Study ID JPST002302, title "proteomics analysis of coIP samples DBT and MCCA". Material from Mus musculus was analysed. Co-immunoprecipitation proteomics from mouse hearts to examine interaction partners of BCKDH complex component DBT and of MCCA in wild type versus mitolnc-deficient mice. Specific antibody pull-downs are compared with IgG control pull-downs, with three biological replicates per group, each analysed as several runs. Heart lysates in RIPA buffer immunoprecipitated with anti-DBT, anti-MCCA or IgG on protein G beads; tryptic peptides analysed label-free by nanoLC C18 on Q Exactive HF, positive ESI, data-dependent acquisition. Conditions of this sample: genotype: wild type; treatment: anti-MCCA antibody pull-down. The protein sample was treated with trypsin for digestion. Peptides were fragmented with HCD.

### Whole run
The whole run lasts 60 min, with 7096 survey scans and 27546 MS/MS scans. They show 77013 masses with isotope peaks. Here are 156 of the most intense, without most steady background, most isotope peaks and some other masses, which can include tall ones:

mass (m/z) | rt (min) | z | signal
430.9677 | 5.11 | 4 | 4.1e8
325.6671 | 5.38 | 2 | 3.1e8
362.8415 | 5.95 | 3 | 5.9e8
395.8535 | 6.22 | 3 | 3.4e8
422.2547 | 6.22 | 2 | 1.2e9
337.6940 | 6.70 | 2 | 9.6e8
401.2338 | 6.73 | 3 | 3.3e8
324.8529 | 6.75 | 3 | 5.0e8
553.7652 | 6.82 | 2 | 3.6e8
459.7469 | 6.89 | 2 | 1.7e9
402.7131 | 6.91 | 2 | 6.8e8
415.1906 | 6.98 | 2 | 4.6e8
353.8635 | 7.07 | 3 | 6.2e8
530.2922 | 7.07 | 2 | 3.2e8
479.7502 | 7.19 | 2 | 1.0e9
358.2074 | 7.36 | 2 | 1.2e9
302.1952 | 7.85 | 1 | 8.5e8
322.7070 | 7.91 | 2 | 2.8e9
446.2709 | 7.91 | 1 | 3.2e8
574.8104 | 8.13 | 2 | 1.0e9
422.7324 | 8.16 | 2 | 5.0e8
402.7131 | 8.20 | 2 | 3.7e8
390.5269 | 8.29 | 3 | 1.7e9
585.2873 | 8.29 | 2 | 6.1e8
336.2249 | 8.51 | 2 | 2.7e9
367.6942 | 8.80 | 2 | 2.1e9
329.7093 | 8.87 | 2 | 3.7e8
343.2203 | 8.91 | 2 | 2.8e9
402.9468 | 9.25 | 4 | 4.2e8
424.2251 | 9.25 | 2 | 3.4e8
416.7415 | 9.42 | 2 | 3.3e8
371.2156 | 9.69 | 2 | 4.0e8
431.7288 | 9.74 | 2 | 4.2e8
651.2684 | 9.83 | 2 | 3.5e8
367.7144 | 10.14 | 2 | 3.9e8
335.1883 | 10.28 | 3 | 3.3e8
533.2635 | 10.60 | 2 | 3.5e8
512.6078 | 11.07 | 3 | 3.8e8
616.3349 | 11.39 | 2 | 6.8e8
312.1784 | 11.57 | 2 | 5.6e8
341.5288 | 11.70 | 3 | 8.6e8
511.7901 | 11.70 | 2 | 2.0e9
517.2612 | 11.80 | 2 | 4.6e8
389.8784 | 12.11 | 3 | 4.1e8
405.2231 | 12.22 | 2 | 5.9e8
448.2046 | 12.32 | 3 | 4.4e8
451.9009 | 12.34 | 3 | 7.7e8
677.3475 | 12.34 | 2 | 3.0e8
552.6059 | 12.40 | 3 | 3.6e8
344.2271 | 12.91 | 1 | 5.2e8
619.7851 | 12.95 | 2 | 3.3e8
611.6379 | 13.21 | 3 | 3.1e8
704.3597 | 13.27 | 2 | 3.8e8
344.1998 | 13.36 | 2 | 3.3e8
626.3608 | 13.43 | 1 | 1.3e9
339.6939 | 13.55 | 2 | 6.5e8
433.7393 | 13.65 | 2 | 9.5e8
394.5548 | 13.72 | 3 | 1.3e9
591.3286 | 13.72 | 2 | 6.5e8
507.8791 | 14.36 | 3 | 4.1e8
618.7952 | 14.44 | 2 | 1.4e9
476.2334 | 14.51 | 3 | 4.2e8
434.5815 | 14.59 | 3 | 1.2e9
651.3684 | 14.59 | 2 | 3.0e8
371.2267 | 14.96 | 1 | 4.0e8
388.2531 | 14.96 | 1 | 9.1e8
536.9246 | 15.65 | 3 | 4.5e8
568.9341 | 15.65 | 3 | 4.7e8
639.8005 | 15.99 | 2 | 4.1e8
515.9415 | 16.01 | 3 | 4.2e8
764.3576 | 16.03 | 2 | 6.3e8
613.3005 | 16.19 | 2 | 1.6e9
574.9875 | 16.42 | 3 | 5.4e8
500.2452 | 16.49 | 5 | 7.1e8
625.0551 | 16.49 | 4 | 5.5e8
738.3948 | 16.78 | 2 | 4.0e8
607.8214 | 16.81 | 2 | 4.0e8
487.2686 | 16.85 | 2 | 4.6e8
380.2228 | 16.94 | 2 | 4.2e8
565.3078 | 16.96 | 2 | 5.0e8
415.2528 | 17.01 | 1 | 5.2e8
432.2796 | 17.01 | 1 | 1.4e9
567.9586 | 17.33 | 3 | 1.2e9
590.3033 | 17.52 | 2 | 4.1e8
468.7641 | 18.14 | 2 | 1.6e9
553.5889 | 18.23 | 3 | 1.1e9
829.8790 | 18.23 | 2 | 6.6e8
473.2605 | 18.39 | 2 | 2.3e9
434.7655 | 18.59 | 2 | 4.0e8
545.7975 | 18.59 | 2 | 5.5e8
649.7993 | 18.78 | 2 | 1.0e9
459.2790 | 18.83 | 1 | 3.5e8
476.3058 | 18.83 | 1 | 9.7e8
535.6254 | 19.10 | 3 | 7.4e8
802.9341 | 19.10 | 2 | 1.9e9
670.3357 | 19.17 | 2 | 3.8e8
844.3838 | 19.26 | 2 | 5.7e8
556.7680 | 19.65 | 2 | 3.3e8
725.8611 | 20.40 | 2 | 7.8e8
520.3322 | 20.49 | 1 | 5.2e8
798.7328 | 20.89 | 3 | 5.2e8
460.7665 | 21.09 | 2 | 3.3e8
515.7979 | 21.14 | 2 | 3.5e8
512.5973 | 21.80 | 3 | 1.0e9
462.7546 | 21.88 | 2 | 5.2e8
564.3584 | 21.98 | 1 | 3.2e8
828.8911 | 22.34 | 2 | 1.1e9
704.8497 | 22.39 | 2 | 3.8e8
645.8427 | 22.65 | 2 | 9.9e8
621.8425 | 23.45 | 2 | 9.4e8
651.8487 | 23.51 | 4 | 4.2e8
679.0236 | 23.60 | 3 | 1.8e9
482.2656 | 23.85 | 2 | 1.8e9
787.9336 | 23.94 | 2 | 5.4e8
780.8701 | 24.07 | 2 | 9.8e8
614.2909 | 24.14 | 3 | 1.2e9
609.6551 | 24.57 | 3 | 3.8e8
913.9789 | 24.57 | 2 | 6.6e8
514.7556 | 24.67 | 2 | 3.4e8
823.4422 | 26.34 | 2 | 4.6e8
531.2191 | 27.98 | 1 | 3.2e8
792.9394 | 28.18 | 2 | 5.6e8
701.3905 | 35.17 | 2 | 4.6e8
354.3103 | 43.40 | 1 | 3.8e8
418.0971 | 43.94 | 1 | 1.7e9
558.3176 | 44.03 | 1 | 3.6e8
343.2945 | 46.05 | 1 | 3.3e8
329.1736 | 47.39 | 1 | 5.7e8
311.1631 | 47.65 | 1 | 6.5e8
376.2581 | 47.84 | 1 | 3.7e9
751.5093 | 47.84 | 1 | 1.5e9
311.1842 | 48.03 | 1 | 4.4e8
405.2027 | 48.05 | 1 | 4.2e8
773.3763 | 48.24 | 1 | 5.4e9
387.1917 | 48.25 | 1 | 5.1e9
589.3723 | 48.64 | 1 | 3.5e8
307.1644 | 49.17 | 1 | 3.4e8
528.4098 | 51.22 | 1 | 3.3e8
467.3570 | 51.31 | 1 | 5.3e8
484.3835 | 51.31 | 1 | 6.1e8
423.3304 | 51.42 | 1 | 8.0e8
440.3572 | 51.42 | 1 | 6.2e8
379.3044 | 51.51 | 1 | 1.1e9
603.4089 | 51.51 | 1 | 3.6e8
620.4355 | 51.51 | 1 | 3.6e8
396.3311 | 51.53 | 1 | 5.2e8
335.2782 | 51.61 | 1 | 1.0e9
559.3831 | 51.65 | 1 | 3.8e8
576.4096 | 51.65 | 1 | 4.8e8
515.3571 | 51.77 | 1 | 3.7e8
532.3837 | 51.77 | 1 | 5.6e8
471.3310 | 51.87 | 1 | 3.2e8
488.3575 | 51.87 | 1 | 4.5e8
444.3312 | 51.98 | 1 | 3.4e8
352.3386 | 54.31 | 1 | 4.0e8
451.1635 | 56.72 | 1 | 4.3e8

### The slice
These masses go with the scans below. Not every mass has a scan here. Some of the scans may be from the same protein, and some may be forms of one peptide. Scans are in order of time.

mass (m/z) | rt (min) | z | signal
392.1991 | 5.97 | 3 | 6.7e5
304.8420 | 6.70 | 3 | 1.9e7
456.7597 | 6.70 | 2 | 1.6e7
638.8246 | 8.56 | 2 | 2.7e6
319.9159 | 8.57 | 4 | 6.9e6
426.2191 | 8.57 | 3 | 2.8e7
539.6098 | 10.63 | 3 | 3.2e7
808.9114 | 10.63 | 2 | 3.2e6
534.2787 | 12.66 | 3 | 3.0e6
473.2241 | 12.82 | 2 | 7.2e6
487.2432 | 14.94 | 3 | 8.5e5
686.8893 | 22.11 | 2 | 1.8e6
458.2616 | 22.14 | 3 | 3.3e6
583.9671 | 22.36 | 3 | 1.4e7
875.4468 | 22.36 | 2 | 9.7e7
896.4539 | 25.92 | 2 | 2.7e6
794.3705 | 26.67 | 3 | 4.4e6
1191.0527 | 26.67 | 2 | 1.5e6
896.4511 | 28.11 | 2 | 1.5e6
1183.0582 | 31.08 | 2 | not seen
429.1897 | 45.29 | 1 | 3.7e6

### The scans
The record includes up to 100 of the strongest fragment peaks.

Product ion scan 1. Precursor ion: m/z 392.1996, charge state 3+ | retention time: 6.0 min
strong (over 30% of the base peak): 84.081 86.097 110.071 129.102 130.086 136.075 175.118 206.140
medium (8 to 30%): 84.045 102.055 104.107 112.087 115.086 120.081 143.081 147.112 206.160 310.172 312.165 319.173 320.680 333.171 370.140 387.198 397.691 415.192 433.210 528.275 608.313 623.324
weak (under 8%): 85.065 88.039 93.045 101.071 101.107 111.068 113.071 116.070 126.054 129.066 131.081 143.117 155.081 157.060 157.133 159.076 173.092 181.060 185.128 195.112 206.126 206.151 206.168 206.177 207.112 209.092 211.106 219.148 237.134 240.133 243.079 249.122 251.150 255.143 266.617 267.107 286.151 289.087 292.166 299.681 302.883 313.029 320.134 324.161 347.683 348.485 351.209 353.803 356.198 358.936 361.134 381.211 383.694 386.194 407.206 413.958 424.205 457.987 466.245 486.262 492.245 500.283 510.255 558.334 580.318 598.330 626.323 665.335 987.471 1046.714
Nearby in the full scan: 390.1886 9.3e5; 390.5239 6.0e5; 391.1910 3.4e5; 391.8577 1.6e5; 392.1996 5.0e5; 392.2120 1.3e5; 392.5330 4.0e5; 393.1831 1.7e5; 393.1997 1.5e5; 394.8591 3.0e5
Matched peaks: 147.112 = y1+ +K, 310.172 = y2+ +Y, 381.211 = y3+ +A, 510.255 = y4+ +E, 324.161 = y5++ +H, 286.151 = b2+ +ER, 415.192 = b3+ +E, 528.275 = b4+ +L, 665.335 = b5+ +H, 333.171 = b5++, 397.691 = b6++ +E, 433.210 = b7++ +A, 129.102 = y1-H2O+, 130.086 = y1-NH3+, 292.166 = y2-H2O+, 492.245 = y4-H2O+, 424.205 = b7-H2O++, 102.055 = a1+, 387.198 = a3+, 500.283 = a4+, 386.194 = precursor-H2O+++, 84.045 = imm E-H2O, 84.081 = imm K-NH3, 86.097 = imm L/I, 101.107 = imm K, 110.071 = imm H, 112.087 = imm R-NH3, 136.075 = imm Y
Rank 1: ERELHEAYK
Confidence: very strong, 98%
Source protein: LIM and calponin homology domains-containing protein 1 (Limch1, Q3UH68)

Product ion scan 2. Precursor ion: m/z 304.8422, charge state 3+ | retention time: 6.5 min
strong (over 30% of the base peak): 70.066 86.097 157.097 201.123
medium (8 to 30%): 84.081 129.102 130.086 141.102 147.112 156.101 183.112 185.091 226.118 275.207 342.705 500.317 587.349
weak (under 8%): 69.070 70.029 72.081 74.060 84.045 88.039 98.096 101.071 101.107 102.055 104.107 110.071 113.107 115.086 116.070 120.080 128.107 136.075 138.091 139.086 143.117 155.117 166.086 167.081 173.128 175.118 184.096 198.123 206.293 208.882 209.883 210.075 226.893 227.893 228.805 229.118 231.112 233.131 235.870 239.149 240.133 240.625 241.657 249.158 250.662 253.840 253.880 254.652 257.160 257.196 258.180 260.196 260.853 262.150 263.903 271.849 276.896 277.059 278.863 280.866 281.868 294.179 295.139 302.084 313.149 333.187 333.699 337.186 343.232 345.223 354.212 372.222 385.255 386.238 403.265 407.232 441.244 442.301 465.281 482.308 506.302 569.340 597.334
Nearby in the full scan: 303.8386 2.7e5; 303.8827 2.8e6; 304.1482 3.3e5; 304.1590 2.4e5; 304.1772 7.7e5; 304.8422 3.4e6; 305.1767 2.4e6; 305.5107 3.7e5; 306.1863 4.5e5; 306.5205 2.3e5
Matched peaks: 147.112 = y1+ +K, 74.060 = y1++, 275.207 = y2+ +K, 403.265 = y3+ +Q, 500.317 = y4+ +P, 250.662 = y4++, 587.349 = y5+ +S, 294.179 = y5++, 342.705 = y6++ +P, 228.805 = y6+++, 229.118 = b2+ +DL, 129.102 = y1-H2O+, 130.086 = y1-NH3+, 257.196 = y2-H2O+, 258.180 = y2-NH3+, 385.255 = y3-H2O+, 386.238 = y3-NH3+, 482.308 = y4-H2O+, 569.340 = y5-H2O+, 333.699 = y6-H2O++, 88.039 = a1+, 201.123 = a2+, 157.097 = PS-CO internal, 167.081 = PS-H2O internal, 185.091 = PS internal, 198.123 = PQ-CO internal, 226.118 = PQ internal, 257.160 = QK internal, 295.139 = SPQ-H2O internal, 313.149 = SPQ internal, 354.212 = PQK internal, 441.244 = SPQK internal, 70.066 = imm P, 84.045 = imm Q-NH3, 84.081 = imm K-NH3, 86.097 = imm L/I, 101.071 = imm Q, 101.107 = imm K
Rank 1: DLPSPQKK
Confidence: very strong, 99%
Source protein: Immunoglobulin heavy constant mu (Ighm, P01872)

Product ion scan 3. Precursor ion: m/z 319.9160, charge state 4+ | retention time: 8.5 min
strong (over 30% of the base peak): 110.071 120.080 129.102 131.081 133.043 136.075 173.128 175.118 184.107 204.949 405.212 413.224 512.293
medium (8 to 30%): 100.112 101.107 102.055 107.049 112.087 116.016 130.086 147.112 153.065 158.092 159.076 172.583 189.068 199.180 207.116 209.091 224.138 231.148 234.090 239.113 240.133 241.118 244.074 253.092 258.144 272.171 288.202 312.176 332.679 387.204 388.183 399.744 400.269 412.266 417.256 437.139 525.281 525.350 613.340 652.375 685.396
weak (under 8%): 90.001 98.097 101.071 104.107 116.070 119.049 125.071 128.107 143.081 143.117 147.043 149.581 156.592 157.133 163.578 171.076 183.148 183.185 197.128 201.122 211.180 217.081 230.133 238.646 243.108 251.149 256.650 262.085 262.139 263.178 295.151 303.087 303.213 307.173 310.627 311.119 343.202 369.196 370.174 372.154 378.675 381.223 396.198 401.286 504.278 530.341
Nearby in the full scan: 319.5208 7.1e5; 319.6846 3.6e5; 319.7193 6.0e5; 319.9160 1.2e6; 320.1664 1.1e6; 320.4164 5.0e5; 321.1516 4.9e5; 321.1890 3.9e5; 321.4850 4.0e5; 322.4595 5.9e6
Matched peaks: 175.118 = y1+ +R, 312.176 = y2+ +H, 156.592 = y2++, 413.224 = y3+ +T, 207.116 = y3++, 512.293 = y4+ +V, 256.650 = y4++, 613.340 = y5+ +T, 307.173 = y5++, 258.144 = b2+ +KE, 405.212 = b3+ +F, 504.278 = b4+ +V, 158.092 = y1-NH3+, 295.151 = y2-NH3+, 396.198 = y3-NH3+, 378.675 = y6-NH3++, 240.133 = b2-H2O+, 241.118 = b2-NH3+, 387.204 = b3-H2O+, 388.183 = b3-NH3+, 101.107 = a1+, 102.055 = imm E, 110.071 = imm H, 112.087 = imm R-NH3, 120.080 = imm F, 133.043 = imm C(cam)
Rank 1: KEFVC(cam)TVTHR
Confidence: very strong, 99%
Source protein: Immunoglobulin heavy constant mu (Ighm, P01872)

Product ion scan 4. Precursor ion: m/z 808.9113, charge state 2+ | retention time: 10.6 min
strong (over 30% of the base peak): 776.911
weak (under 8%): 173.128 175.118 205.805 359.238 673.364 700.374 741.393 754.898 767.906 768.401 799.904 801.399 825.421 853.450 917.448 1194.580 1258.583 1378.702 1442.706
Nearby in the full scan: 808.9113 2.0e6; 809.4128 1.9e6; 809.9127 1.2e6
Matched peaks: 175.118 = y1+ +R, 359.238 = y3+ +AL, 673.364 = y7+, 917.448 = y9+ +PM(ox), 700.374 = b7+, 1258.583 = b13+, 1442.706 = b15+ +AL, 853.450 = y9-CH4SO+, 1194.580 = b13-CH4SO+, 1378.702 = b15-CH4SO+, 173.128 = a2+, 776.911 = precursor-CH4SO++, 799.904 = precursor-H2O++
Rank 1: SIGTANRPM(ox)GAGEALR
Confidence: strong, 90%
Source protein: Interleukin enhancer-binding factor 3 (Ilf3, Q9Z1X4)

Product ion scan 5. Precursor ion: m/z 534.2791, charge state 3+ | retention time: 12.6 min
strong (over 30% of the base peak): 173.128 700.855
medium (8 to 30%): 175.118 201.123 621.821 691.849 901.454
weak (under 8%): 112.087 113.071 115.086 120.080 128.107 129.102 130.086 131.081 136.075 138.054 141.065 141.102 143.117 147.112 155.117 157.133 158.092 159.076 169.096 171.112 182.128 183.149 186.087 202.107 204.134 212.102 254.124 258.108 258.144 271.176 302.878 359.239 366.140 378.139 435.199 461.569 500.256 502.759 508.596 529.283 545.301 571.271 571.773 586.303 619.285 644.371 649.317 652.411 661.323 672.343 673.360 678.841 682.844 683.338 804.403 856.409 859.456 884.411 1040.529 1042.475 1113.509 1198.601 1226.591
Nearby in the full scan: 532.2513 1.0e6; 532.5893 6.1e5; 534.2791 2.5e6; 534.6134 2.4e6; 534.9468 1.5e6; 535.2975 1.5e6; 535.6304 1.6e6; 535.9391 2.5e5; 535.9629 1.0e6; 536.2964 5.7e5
Against scan 4, the neutral mass is about 15.99 Da lighter. Recurring here: that scan's y1+, y3+ and y7+. Shifted by that mass: scan 4's y9+ to 901.454.
Matched peaks: 175.118 = y1+ +R, 359.239 = y3+ +AL, 545.301 = y5+ +GE, 673.360 = y7+ +GA, 804.403 = y8+ +M, 901.454 = y9+ +P, 529.283 = y10++ +R, 586.303 = y11++ +N, 621.821 = y12++ +A, 672.343 = y13++ +T, 700.855 = y14++ +G, 201.123 = b2+ +SI, 258.144 = b3+ +G, 158.092 = y1-NH3+, 271.176 = y2-NH3+, 1040.529 = y10-NH3+, 691.849 = y14-H2O++, 683.338 = b7-NH3+, 173.128 = a2+, 131.081 = GT-CO internal, 141.065 = GT-H2O internal, 143.117 = IG-CO internal, 159.076 = GT internal, 171.112 = IG internal, 186.087 = AN internal, 258.108 = AGE internal, 112.087 = imm R-NH3
Rank 1: SIGTANRPMGAGEALR
Confidence: very strong, 99%
Source protein: Interleukin enhancer-binding factor 3 (Ilf3, Q9Z1X4)

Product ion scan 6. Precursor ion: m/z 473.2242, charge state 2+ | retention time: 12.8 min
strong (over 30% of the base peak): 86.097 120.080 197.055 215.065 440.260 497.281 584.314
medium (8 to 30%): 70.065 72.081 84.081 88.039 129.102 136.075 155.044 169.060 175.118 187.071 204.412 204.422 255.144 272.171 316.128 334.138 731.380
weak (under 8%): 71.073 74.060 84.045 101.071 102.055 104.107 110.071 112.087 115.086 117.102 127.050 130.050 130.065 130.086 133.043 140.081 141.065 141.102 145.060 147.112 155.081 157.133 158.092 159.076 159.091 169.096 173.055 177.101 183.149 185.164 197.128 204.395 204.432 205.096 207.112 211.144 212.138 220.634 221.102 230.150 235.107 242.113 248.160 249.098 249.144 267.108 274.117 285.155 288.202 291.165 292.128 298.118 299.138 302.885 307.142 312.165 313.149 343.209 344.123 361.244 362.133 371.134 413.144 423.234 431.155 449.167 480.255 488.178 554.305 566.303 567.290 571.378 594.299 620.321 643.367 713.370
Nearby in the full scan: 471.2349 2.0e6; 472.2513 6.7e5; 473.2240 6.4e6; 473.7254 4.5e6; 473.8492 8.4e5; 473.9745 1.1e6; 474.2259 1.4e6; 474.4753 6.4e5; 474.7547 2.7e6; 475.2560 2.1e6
Matched peaks: 175.118 = y1+ +R, 272.171 = y2+ +P, 343.209 = y3+ +A, 440.260 = y4+ +P, 220.634 = y4++, 497.281 = y5+ +G, 249.144 = y5++, 584.314 = y6+ +S, 731.380 = y7+ +F, 215.065 = b2+ +(ac)-DG, 362.133 = b3+ +F, 449.167 = b4+ +S, 158.092 = y1-NH3+, 255.144 = y2-NH3+, 423.234 = y4-NH3+, 480.255 = y5-NH3+, 566.303 = y6-H2O+, 567.290 = y6-NH3+, 713.370 = y7-H2O+, 197.055 = b2-H2O+, 344.123 = b3-H2O+, 431.155 = b4-H2O+, 488.178 = b5-H2O+, 130.050 = a1+, 187.071 = a2+, 334.138 = a3+, 127.050 = SG-H2O internal, 141.102 = PA-CO internal, 145.060 = SG internal, 155.081 = GP internal, 169.096 = PA internal, 177.101 = GF-CO internal, 205.096 = GF internal, 207.112 = FS-CO internal, 235.107 = FS internal, 242.113 = SGP internal, 274.117 = GFS-H2O internal, 292.128 = GFS internal, 313.149 = SGPA internal, 70.065 = imm P, 88.039 = imm D, 112.087 = imm R-NH3, 120.080 = imm F
Rank 1: (ac)-DGFSGPAPR
Confidence: strong, 85%
Competing matches: another sequence or form [very weak, 15%]
Source protein: Immunoglobulin heavy constant mu (Ighm, P01872)

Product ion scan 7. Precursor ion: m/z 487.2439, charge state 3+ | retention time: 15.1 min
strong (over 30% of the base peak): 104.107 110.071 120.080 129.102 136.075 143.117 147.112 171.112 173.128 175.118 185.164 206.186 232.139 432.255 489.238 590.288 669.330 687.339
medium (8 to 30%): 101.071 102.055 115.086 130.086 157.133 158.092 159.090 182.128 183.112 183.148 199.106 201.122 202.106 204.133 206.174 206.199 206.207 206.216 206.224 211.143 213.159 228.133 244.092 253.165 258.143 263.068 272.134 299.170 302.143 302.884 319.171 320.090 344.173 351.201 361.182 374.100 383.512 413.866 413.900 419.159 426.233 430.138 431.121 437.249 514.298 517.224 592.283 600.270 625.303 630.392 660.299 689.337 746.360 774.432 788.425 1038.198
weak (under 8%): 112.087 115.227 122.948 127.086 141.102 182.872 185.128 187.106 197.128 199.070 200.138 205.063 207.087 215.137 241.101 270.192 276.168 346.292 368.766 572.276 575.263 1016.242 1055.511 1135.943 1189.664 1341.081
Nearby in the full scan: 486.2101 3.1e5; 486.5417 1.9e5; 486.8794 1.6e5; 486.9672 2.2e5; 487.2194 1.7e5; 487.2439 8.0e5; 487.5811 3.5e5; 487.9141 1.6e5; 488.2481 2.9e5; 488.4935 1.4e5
Matched peaks: 175.118 = y1+ +R, 232.139 = y2+ +G, 361.182 = y3+ +E, 489.238 = y5+ +GA, 590.288 = y6+ +T, 687.339 = y7+ +P, 344.173 = y7++, 213.159 = b2+ +VL, 660.299 = b6+, 158.092 = y1-NH3+, 572.276 = y6-H2O+, 669.330 = y7-H2O+, 1055.511 = y11-CH4SO+, 185.164 = a2+, 320.090 = DM(ox)G internal, 101.071 = imm Q, 102.055 = imm E, 112.087 = imm R-NH3
Rank 1: VLQDM(ox)GLPTGAEGR
Confidence: very strong, 99%
Source protein: Interleukin enhancer-binding factor 3 (Ilf3, Q9Z1X4)

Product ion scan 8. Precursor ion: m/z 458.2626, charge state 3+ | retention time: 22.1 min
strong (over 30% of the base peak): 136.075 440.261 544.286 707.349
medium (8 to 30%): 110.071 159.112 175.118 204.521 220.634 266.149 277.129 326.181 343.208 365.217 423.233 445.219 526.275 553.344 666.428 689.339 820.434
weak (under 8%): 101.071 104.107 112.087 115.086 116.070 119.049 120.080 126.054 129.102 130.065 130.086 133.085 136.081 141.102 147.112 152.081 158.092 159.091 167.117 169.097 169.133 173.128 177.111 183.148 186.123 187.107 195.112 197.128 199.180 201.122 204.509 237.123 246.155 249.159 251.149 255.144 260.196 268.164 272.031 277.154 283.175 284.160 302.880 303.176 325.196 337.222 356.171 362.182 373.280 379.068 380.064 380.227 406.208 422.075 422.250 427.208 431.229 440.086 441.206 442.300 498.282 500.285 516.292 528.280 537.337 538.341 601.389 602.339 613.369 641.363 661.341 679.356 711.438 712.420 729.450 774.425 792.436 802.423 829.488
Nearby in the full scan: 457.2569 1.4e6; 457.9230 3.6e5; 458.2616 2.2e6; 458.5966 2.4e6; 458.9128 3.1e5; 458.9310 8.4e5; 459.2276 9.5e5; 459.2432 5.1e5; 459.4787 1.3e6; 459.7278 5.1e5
Matched peaks: 175.118 = y1+ +R, 246.155 = y2+ +A, 343.208 = y3+ +P, 440.261 = y4+ +P, 220.634 = y4++, 553.344 = y5+ +L, 666.428 = y6+ +L, 829.488 = y7+ +Y, 277.129 = b2+ +(ac)-HP, 445.219 = b4+ +PA, 544.286 = b5+ +V, 707.349 = b6+ +Y, 820.434 = b7+ +L, 158.092 = y1-NH3+, 325.196 = y3-H2O+, 326.181 = y3-NH3+, 422.250 = y4-H2O+, 423.233 = y4-NH3+, 130.065 = b2-H2O++, 356.171 = b3-H2O+, 427.208 = b4-H2O+, 526.275 = b5-H2O+, 689.339 = b6-H2O+, 802.423 = b7-H2O+, 152.081 = a1+, 516.292 = a5+, 679.356 = a6+, 792.436 = a7+, 141.102 = PA-CO internal, 167.117 = PP-CO internal, 169.097 = PA internal, 195.112 = PP internal, 249.159 = YL-CO internal, 266.149 = PPA internal, 268.164 = PAV internal, 277.154 = YL internal, 365.217 = PPAV internal, 431.229 = PAVY internal, 528.280 = PPAVY internal, 641.363 = PPAVYL internal, 110.071 = imm H, 112.087 = imm R-NH3, 136.075 = imm Y
Rank 1: (ac)-HPPAVYLLPPAR
Confidence: strong, 85%
Competing matches: another sequence or form [very weak, 15%]
Source protein: Immunoglobulin heavy constant mu (Ighm, P01872)

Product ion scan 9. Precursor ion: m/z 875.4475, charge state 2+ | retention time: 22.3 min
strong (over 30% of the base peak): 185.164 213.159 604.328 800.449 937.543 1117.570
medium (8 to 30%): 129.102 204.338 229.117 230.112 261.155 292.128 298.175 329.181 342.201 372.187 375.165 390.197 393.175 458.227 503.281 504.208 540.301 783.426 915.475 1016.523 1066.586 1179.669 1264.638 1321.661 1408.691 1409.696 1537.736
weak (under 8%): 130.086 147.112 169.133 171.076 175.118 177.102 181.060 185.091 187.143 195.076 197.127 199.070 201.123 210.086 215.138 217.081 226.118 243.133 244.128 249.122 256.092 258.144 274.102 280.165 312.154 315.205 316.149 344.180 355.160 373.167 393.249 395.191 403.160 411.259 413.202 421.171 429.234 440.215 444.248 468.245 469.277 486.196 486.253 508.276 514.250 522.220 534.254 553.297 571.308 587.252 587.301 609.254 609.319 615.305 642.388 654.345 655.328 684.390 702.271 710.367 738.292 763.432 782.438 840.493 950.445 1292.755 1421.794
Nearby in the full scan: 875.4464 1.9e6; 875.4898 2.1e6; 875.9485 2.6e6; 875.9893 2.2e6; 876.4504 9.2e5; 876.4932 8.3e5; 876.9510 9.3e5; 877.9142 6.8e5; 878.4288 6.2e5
Matched peaks: 147.112 = y1+ +K, 261.155 = y2+ +N, 390.197 = y3+ +E, 503.281 = y4+ +I, 604.328 = y5+ +T, 800.449 = y7+ +PV, 915.475 = y8+ +D, 1016.523 = y9+ +T, 1117.570 = y10+ +T, 1264.638 = y11+ +F, 1321.661 = y12+ +G, 1408.691 = y13+ +S, 1537.736 = y14+ +E, 213.159 = b2+ +LV, 342.201 = b3+ +E, 429.234 = b4+ +S, 486.253 = b5+ +G, 950.445 = b9+, 129.102 = y1-H2O+, 130.086 = y1-NH3+, 244.128 = y2-NH3+, 372.187 = y3-H2O+, 373.167 = y3-NH3+, 587.301 = y5-NH3+, 782.438 = y7-H2O+, 783.426 = y7-NH3+, 468.245 = b5-H2O+, 185.164 = a2+, 169.133 = PV-CO internal, 187.143 = TI-CO internal, 197.127 = PV internal, 199.070 = ES-H2O internal, 201.123 = VT internal, 215.138 = TI internal, 217.081 = ES internal, 229.117 = VE internal, 243.133 = IE internal, 249.122 = FT internal, 256.092 = ESG-H2O internal, 274.102 = ESG internal, 280.165 = PVT-H2O internal, 292.128 = SGF internal, 298.175 = PVT internal, 312.154 = DPV internal, 316.149 = VES internal, 344.180 = TIE internal, 393.175 = SGFT internal, 411.259 = PVTI internal, 413.202 = TDPV internal, 421.171 = ESGF internal, 540.301 = PVTIE internal, 654.345 = PVTIEN internal, 1409.696 = y13+ 13C
Rank 1: LVESGFTTDPVTIENK
Confidence: very strong, 99%
Source protein: Immunoglobulin heavy constant mu (Ighm, P01872)
Looks chimeric with: TQVELLEPPTPELKR, 2+, precursor 875.49. Ions: 175.118 = y1+, 230.112 = b2+, 329.181 = b3+, 571.308 = b5+, 642.388 = y5+, 684.390 = b6+, 840.493 = y7+, 937.543 = y8+, 1066.586 = y9+, 1179.669 = y10+, 1292.755 = y11+, 1421.794 = y12+

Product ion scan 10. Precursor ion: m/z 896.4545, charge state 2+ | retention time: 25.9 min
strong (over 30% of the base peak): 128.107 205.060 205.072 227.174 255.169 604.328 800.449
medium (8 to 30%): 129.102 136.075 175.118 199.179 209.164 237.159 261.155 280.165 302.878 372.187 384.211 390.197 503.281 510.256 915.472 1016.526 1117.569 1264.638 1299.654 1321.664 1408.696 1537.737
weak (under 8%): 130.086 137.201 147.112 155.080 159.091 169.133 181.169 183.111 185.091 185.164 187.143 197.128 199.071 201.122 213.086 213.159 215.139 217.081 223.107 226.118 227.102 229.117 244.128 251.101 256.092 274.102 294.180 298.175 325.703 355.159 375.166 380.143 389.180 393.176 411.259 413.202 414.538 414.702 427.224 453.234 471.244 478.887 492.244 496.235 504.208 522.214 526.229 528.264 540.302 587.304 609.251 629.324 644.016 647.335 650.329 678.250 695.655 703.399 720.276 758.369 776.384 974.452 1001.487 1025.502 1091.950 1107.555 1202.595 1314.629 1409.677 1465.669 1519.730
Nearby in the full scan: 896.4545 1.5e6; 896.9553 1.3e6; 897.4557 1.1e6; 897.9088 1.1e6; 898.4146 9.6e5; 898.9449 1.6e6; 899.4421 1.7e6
Compared with scan 9, the neutral mass is about 42.01 Da heavier. The peaks in common include that scan's y7+, y8+, y9+, y10+, y11+, y12+, y13+ and y14+. Shifted by that mass: scan 9's b2+ to 255.169, b3+ to 384.211, b4+ to 471.244, b5+ to 528.264.
Matched peaks: 147.112 = y1+ +K, 261.155 = y2+ +N, 390.197 = y3+ +E, 503.281 = y4+ +I, 604.328 = y5+ +T, 703.399 = y6+ +V, 800.449 = y7+ +P, 915.472 = y8+ +D, 1016.526 = y9+ +T, 1117.569 = y10+ +T, 1264.638 = y11+ +F, 1321.664 = y12+ +G, 1408.696 = y13+ +S, 1537.737 = y14+ +E, 255.169 = b2+ +(ac)-LV, 384.211 = b3+ +E, 471.244 = b4+ +S, 528.264 = b5+ +G, 776.384 = b7+ +FT, 129.102 = y1-H2O+, 130.086 = y1-NH3+, 244.128 = y2-NH3+, 372.187 = y3-H2O+, 587.304 = y5-NH3+, 1519.730 = y14-H2O+, 237.159 = b2-H2O+, 453.234 = b4-H2O+, 510.256 = b5-H2O+, 758.369 = b7-H2O+, 974.452 = b9-H2O+, 128.107 = a1+, 227.174 = a2+, 169.133 = PV-CO internal, 183.111 = VT-H2O internal, 185.091 = DP-CO internal, 187.143 = TI-CO internal, 197.128 = PV internal, 199.071 = ES-H2O internal, 201.122 = VT internal, 213.086 = DP internal, 215.139 = TI internal, 217.081 = ES internal, 229.117 = VE internal, 256.092 = ESG-H2O internal, 274.102 = ESG internal, 280.165 = PVT-H2O internal, 298.175 = PVT internal, 393.176 = SGFT internal, 411.259 = PVTI internal, 413.202 = TDPV internal, 540.302 = PVTIE internal
Rank 1: (ac)-LVESGFTTDPVTIENK
Confidence: moderate, 75%
Competing matches: another sequence or form [very weak, 25%]
Source protein: Immunoglobulin heavy constant mu (Ighm, P01872), if the peptide is right

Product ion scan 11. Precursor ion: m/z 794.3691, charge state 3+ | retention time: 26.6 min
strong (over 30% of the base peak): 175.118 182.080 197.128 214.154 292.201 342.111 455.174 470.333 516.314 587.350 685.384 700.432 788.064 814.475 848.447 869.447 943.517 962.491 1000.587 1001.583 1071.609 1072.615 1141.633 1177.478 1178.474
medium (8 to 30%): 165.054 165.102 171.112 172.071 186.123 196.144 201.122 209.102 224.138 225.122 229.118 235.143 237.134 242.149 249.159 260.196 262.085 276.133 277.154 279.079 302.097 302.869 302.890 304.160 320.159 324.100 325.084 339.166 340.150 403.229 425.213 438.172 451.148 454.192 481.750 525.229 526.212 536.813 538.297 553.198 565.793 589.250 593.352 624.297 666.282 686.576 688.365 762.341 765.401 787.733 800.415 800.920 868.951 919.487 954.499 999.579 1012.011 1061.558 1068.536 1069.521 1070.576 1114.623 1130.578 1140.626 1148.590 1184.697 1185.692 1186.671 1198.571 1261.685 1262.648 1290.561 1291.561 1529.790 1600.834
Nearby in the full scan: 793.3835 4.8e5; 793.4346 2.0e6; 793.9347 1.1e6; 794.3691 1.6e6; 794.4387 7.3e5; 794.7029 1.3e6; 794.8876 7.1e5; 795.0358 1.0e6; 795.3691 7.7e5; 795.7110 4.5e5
Matched peaks: 182.080 = y1+ +Y, 342.111 = y2+ +C(cam), 685.384 = b7+, 848.447 = b8+ +Y, 962.491 = b9+ +N, 481.750 = b9++, 1061.558 = b10+ +V, 1148.590 = b11+ +S, 1261.685 = b12+ +L, 324.100 = y2-H2O+, 1130.578 = b11-H2O+, 565.793 = b11-H2O++
Rank 1: STGKPTLYNVSLIM(ox)SDTGGTC(cam)Y
Confidence: strong, 90%
Source protein: Immunoglobulin heavy constant mu (Ighm, P01872)

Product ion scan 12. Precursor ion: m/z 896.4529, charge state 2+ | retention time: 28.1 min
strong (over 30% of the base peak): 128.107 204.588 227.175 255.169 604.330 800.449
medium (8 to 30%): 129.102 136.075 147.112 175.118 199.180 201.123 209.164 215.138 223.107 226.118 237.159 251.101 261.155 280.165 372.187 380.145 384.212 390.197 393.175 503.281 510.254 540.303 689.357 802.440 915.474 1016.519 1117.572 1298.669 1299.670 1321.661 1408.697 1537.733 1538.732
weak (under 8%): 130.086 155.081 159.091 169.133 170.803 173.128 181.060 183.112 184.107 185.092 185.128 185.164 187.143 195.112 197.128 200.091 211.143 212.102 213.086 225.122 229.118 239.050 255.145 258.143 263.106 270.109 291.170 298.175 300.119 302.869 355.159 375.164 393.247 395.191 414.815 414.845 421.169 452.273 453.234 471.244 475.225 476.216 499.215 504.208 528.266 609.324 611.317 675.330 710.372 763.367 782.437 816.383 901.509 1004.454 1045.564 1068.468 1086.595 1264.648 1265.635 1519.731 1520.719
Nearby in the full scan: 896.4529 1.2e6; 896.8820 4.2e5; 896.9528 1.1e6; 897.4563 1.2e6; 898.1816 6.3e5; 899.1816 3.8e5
Compared with scan 9, this peptide measures about 42.01 Da heavier. The peaks in common include that scan's y7+, y8+, y9+, y10+, y11+, y12+, y13+ and y14+. Moved by the same mass: that scan's b2+ to 255.169, b3+ to 384.212, b4+ to 471.244, b5+ to 528.266.
Matched peaks: 147.112 = y1+ +K, 261.155 = y2+ +N, 390.197 = y3+ +E, 503.281 = y4+ +I, 604.330 = y5+ +T, 800.449 = y7+ +PV, 915.474 = y8+ +D, 1016.519 = y9+ +T, 1117.572 = y10+ +T, 1264.648 = y11+ +F, 1321.661 = y12+ +G, 1408.697 = y13+ +S, 1537.733 = y14+ +E, 255.169 = b2+ +(ac)-LV, 384.212 = b3+ +E, 471.244 = b4+ +S, 528.266 = b5+ +G, 675.330 = b6+ +F, 129.102 = y1-H2O+, 130.086 = y1-NH3+, 372.187 = y3-H2O+, 782.437 = y7-H2O+, 1519.731 = y14-H2O+, 1520.719 = y14-NH3+, 237.159 = b2-H2O+, 453.234 = b4-H2O+, 510.254 = b5-H2O+, 128.107 = a1+, 227.175 = a2+, 169.133 = PV-CO internal, 173.128 = VT-CO internal, 183.112 = VT-H2O internal, 185.092 = DP-CO internal, 187.143 = TI-CO internal, 197.128 = PV internal, 201.123 = VT internal, 213.086 = DP internal, 215.138 = TI internal, 229.118 = VE internal, 280.165 = PVT-H2O internal, 298.175 = PVT internal, 393.175 = SGFT internal, 421.169 = ESGF internal, 540.303 = PVTIE internal, 1538.732 = y14+ 13C
Rank 1: (ac)-LVESGFTTDPVTIENK
Confidence: moderate, 80%
Competing matches: another sequence or form [very weak, 20%]
Source protein: Immunoglobulin heavy constant mu (Ighm, P01872), if the peptide is right

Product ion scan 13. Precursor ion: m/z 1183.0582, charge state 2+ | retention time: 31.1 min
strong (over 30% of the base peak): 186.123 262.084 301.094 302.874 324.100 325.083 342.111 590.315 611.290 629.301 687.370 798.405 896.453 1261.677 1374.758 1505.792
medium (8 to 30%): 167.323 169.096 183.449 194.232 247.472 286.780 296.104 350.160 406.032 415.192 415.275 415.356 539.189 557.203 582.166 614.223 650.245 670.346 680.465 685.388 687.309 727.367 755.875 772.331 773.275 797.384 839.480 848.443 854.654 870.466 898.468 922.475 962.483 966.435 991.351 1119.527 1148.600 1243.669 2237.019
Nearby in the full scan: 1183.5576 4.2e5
Relative to scan 11, the neutral mass is about 15.98 Da lighter. Shared peaks include that scan's b7+, b8+, b9+, b11+, b12+ and y2+.
Matched peaks: 342.111 = y2+ +C(cam)Y, 557.203 = y5+ +GGT, 773.275 = y7+ +DT, 991.351 = y9+ +MS, 685.388 = b7+, 848.443 = b8+ +Y, 962.483 = b9+ +N, 1148.600 = b11+ +VS, 1261.677 = b12+ +L, 1374.758 = b13+ +I, 1505.792 = b14+ +M, 324.100 = y2-H2O+, 539.189 = y5-H2O+, 1243.669 = b12-H2O+, 896.453 = b17-NH3++
Rank 1: STGKPTLYNVSLIMSDTGGTC(cam)Y
Confidence: strong, 90%
Source protein: Immunoglobulin heavy constant mu (Ighm, P01872)

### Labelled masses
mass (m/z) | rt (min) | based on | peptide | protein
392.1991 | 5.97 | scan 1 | ERELHEAYK | Limch1
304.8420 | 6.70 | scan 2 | DLPSPQKK | Ighm
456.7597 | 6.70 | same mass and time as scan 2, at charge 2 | DLPSPQKK | Ighm
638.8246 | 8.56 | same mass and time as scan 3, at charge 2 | KEFVC(cam)TVTHR | Ighm
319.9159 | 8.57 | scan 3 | KEFVC(cam)TVTHR | Ighm
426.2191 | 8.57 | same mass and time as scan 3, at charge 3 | KEFVC(cam)TVTHR | Ighm
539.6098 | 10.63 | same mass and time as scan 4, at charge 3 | SIGTANRPM(ox)GAGEALR | Ilf3
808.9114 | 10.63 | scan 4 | SIGTANRPM(ox)GAGEALR | Ilf3
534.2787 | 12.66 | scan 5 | SIGTANRPMGAGEALR | Ilf3
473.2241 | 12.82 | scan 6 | (ac)-DGFSGPAPR | Ighm
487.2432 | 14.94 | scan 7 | VLQDM(ox)GLPTGAEGR | Ilf3
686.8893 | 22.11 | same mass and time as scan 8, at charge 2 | (ac)-HPPAVYLLPPAR | Ighm
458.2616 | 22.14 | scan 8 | (ac)-HPPAVYLLPPAR | Ighm
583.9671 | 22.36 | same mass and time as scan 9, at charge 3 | LVESGFTTDPVTIENK | Ighm
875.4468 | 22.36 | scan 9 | LVESGFTTDPVTIENK | Ighm
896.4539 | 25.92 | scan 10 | (ac)-LVESGFTTDPVTIENK (uncertain) | Ighm, if the peptide is right
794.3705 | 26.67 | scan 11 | STGKPTLYNVSLIM(ox)SDTGGTC(cam)Y | Ighm
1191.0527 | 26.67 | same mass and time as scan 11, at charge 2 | STGKPTLYNVSLIM(ox)SDTGGTC(cam)Y | Ighm
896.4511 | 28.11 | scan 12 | (ac)-LVESGFTTDPVTIENK (uncertain) | Ighm, if the peptide is right
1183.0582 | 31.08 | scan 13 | STGKPTLYNVSLIMSDTGGTC(cam)Y | Ighm
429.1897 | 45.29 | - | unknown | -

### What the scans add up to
- Scans 2, 3, 6, 8, 9, 11 and 13: 6 peptides of Immunoglobulin heavy constant mu (Ighm, P01872). These scans cover residues 121-129, 155-170, 300-317, 328-339 and 433-454 of its 454 residues. Scans 10 and 12 may belong here too.
- Scans 4, 5 and 7: 2 peptides of Interleukin enhancer-binding factor 3 (Ilf3, Q9Z1X4). These scans cover residues 258-273 and 461-474 of its 898 residues.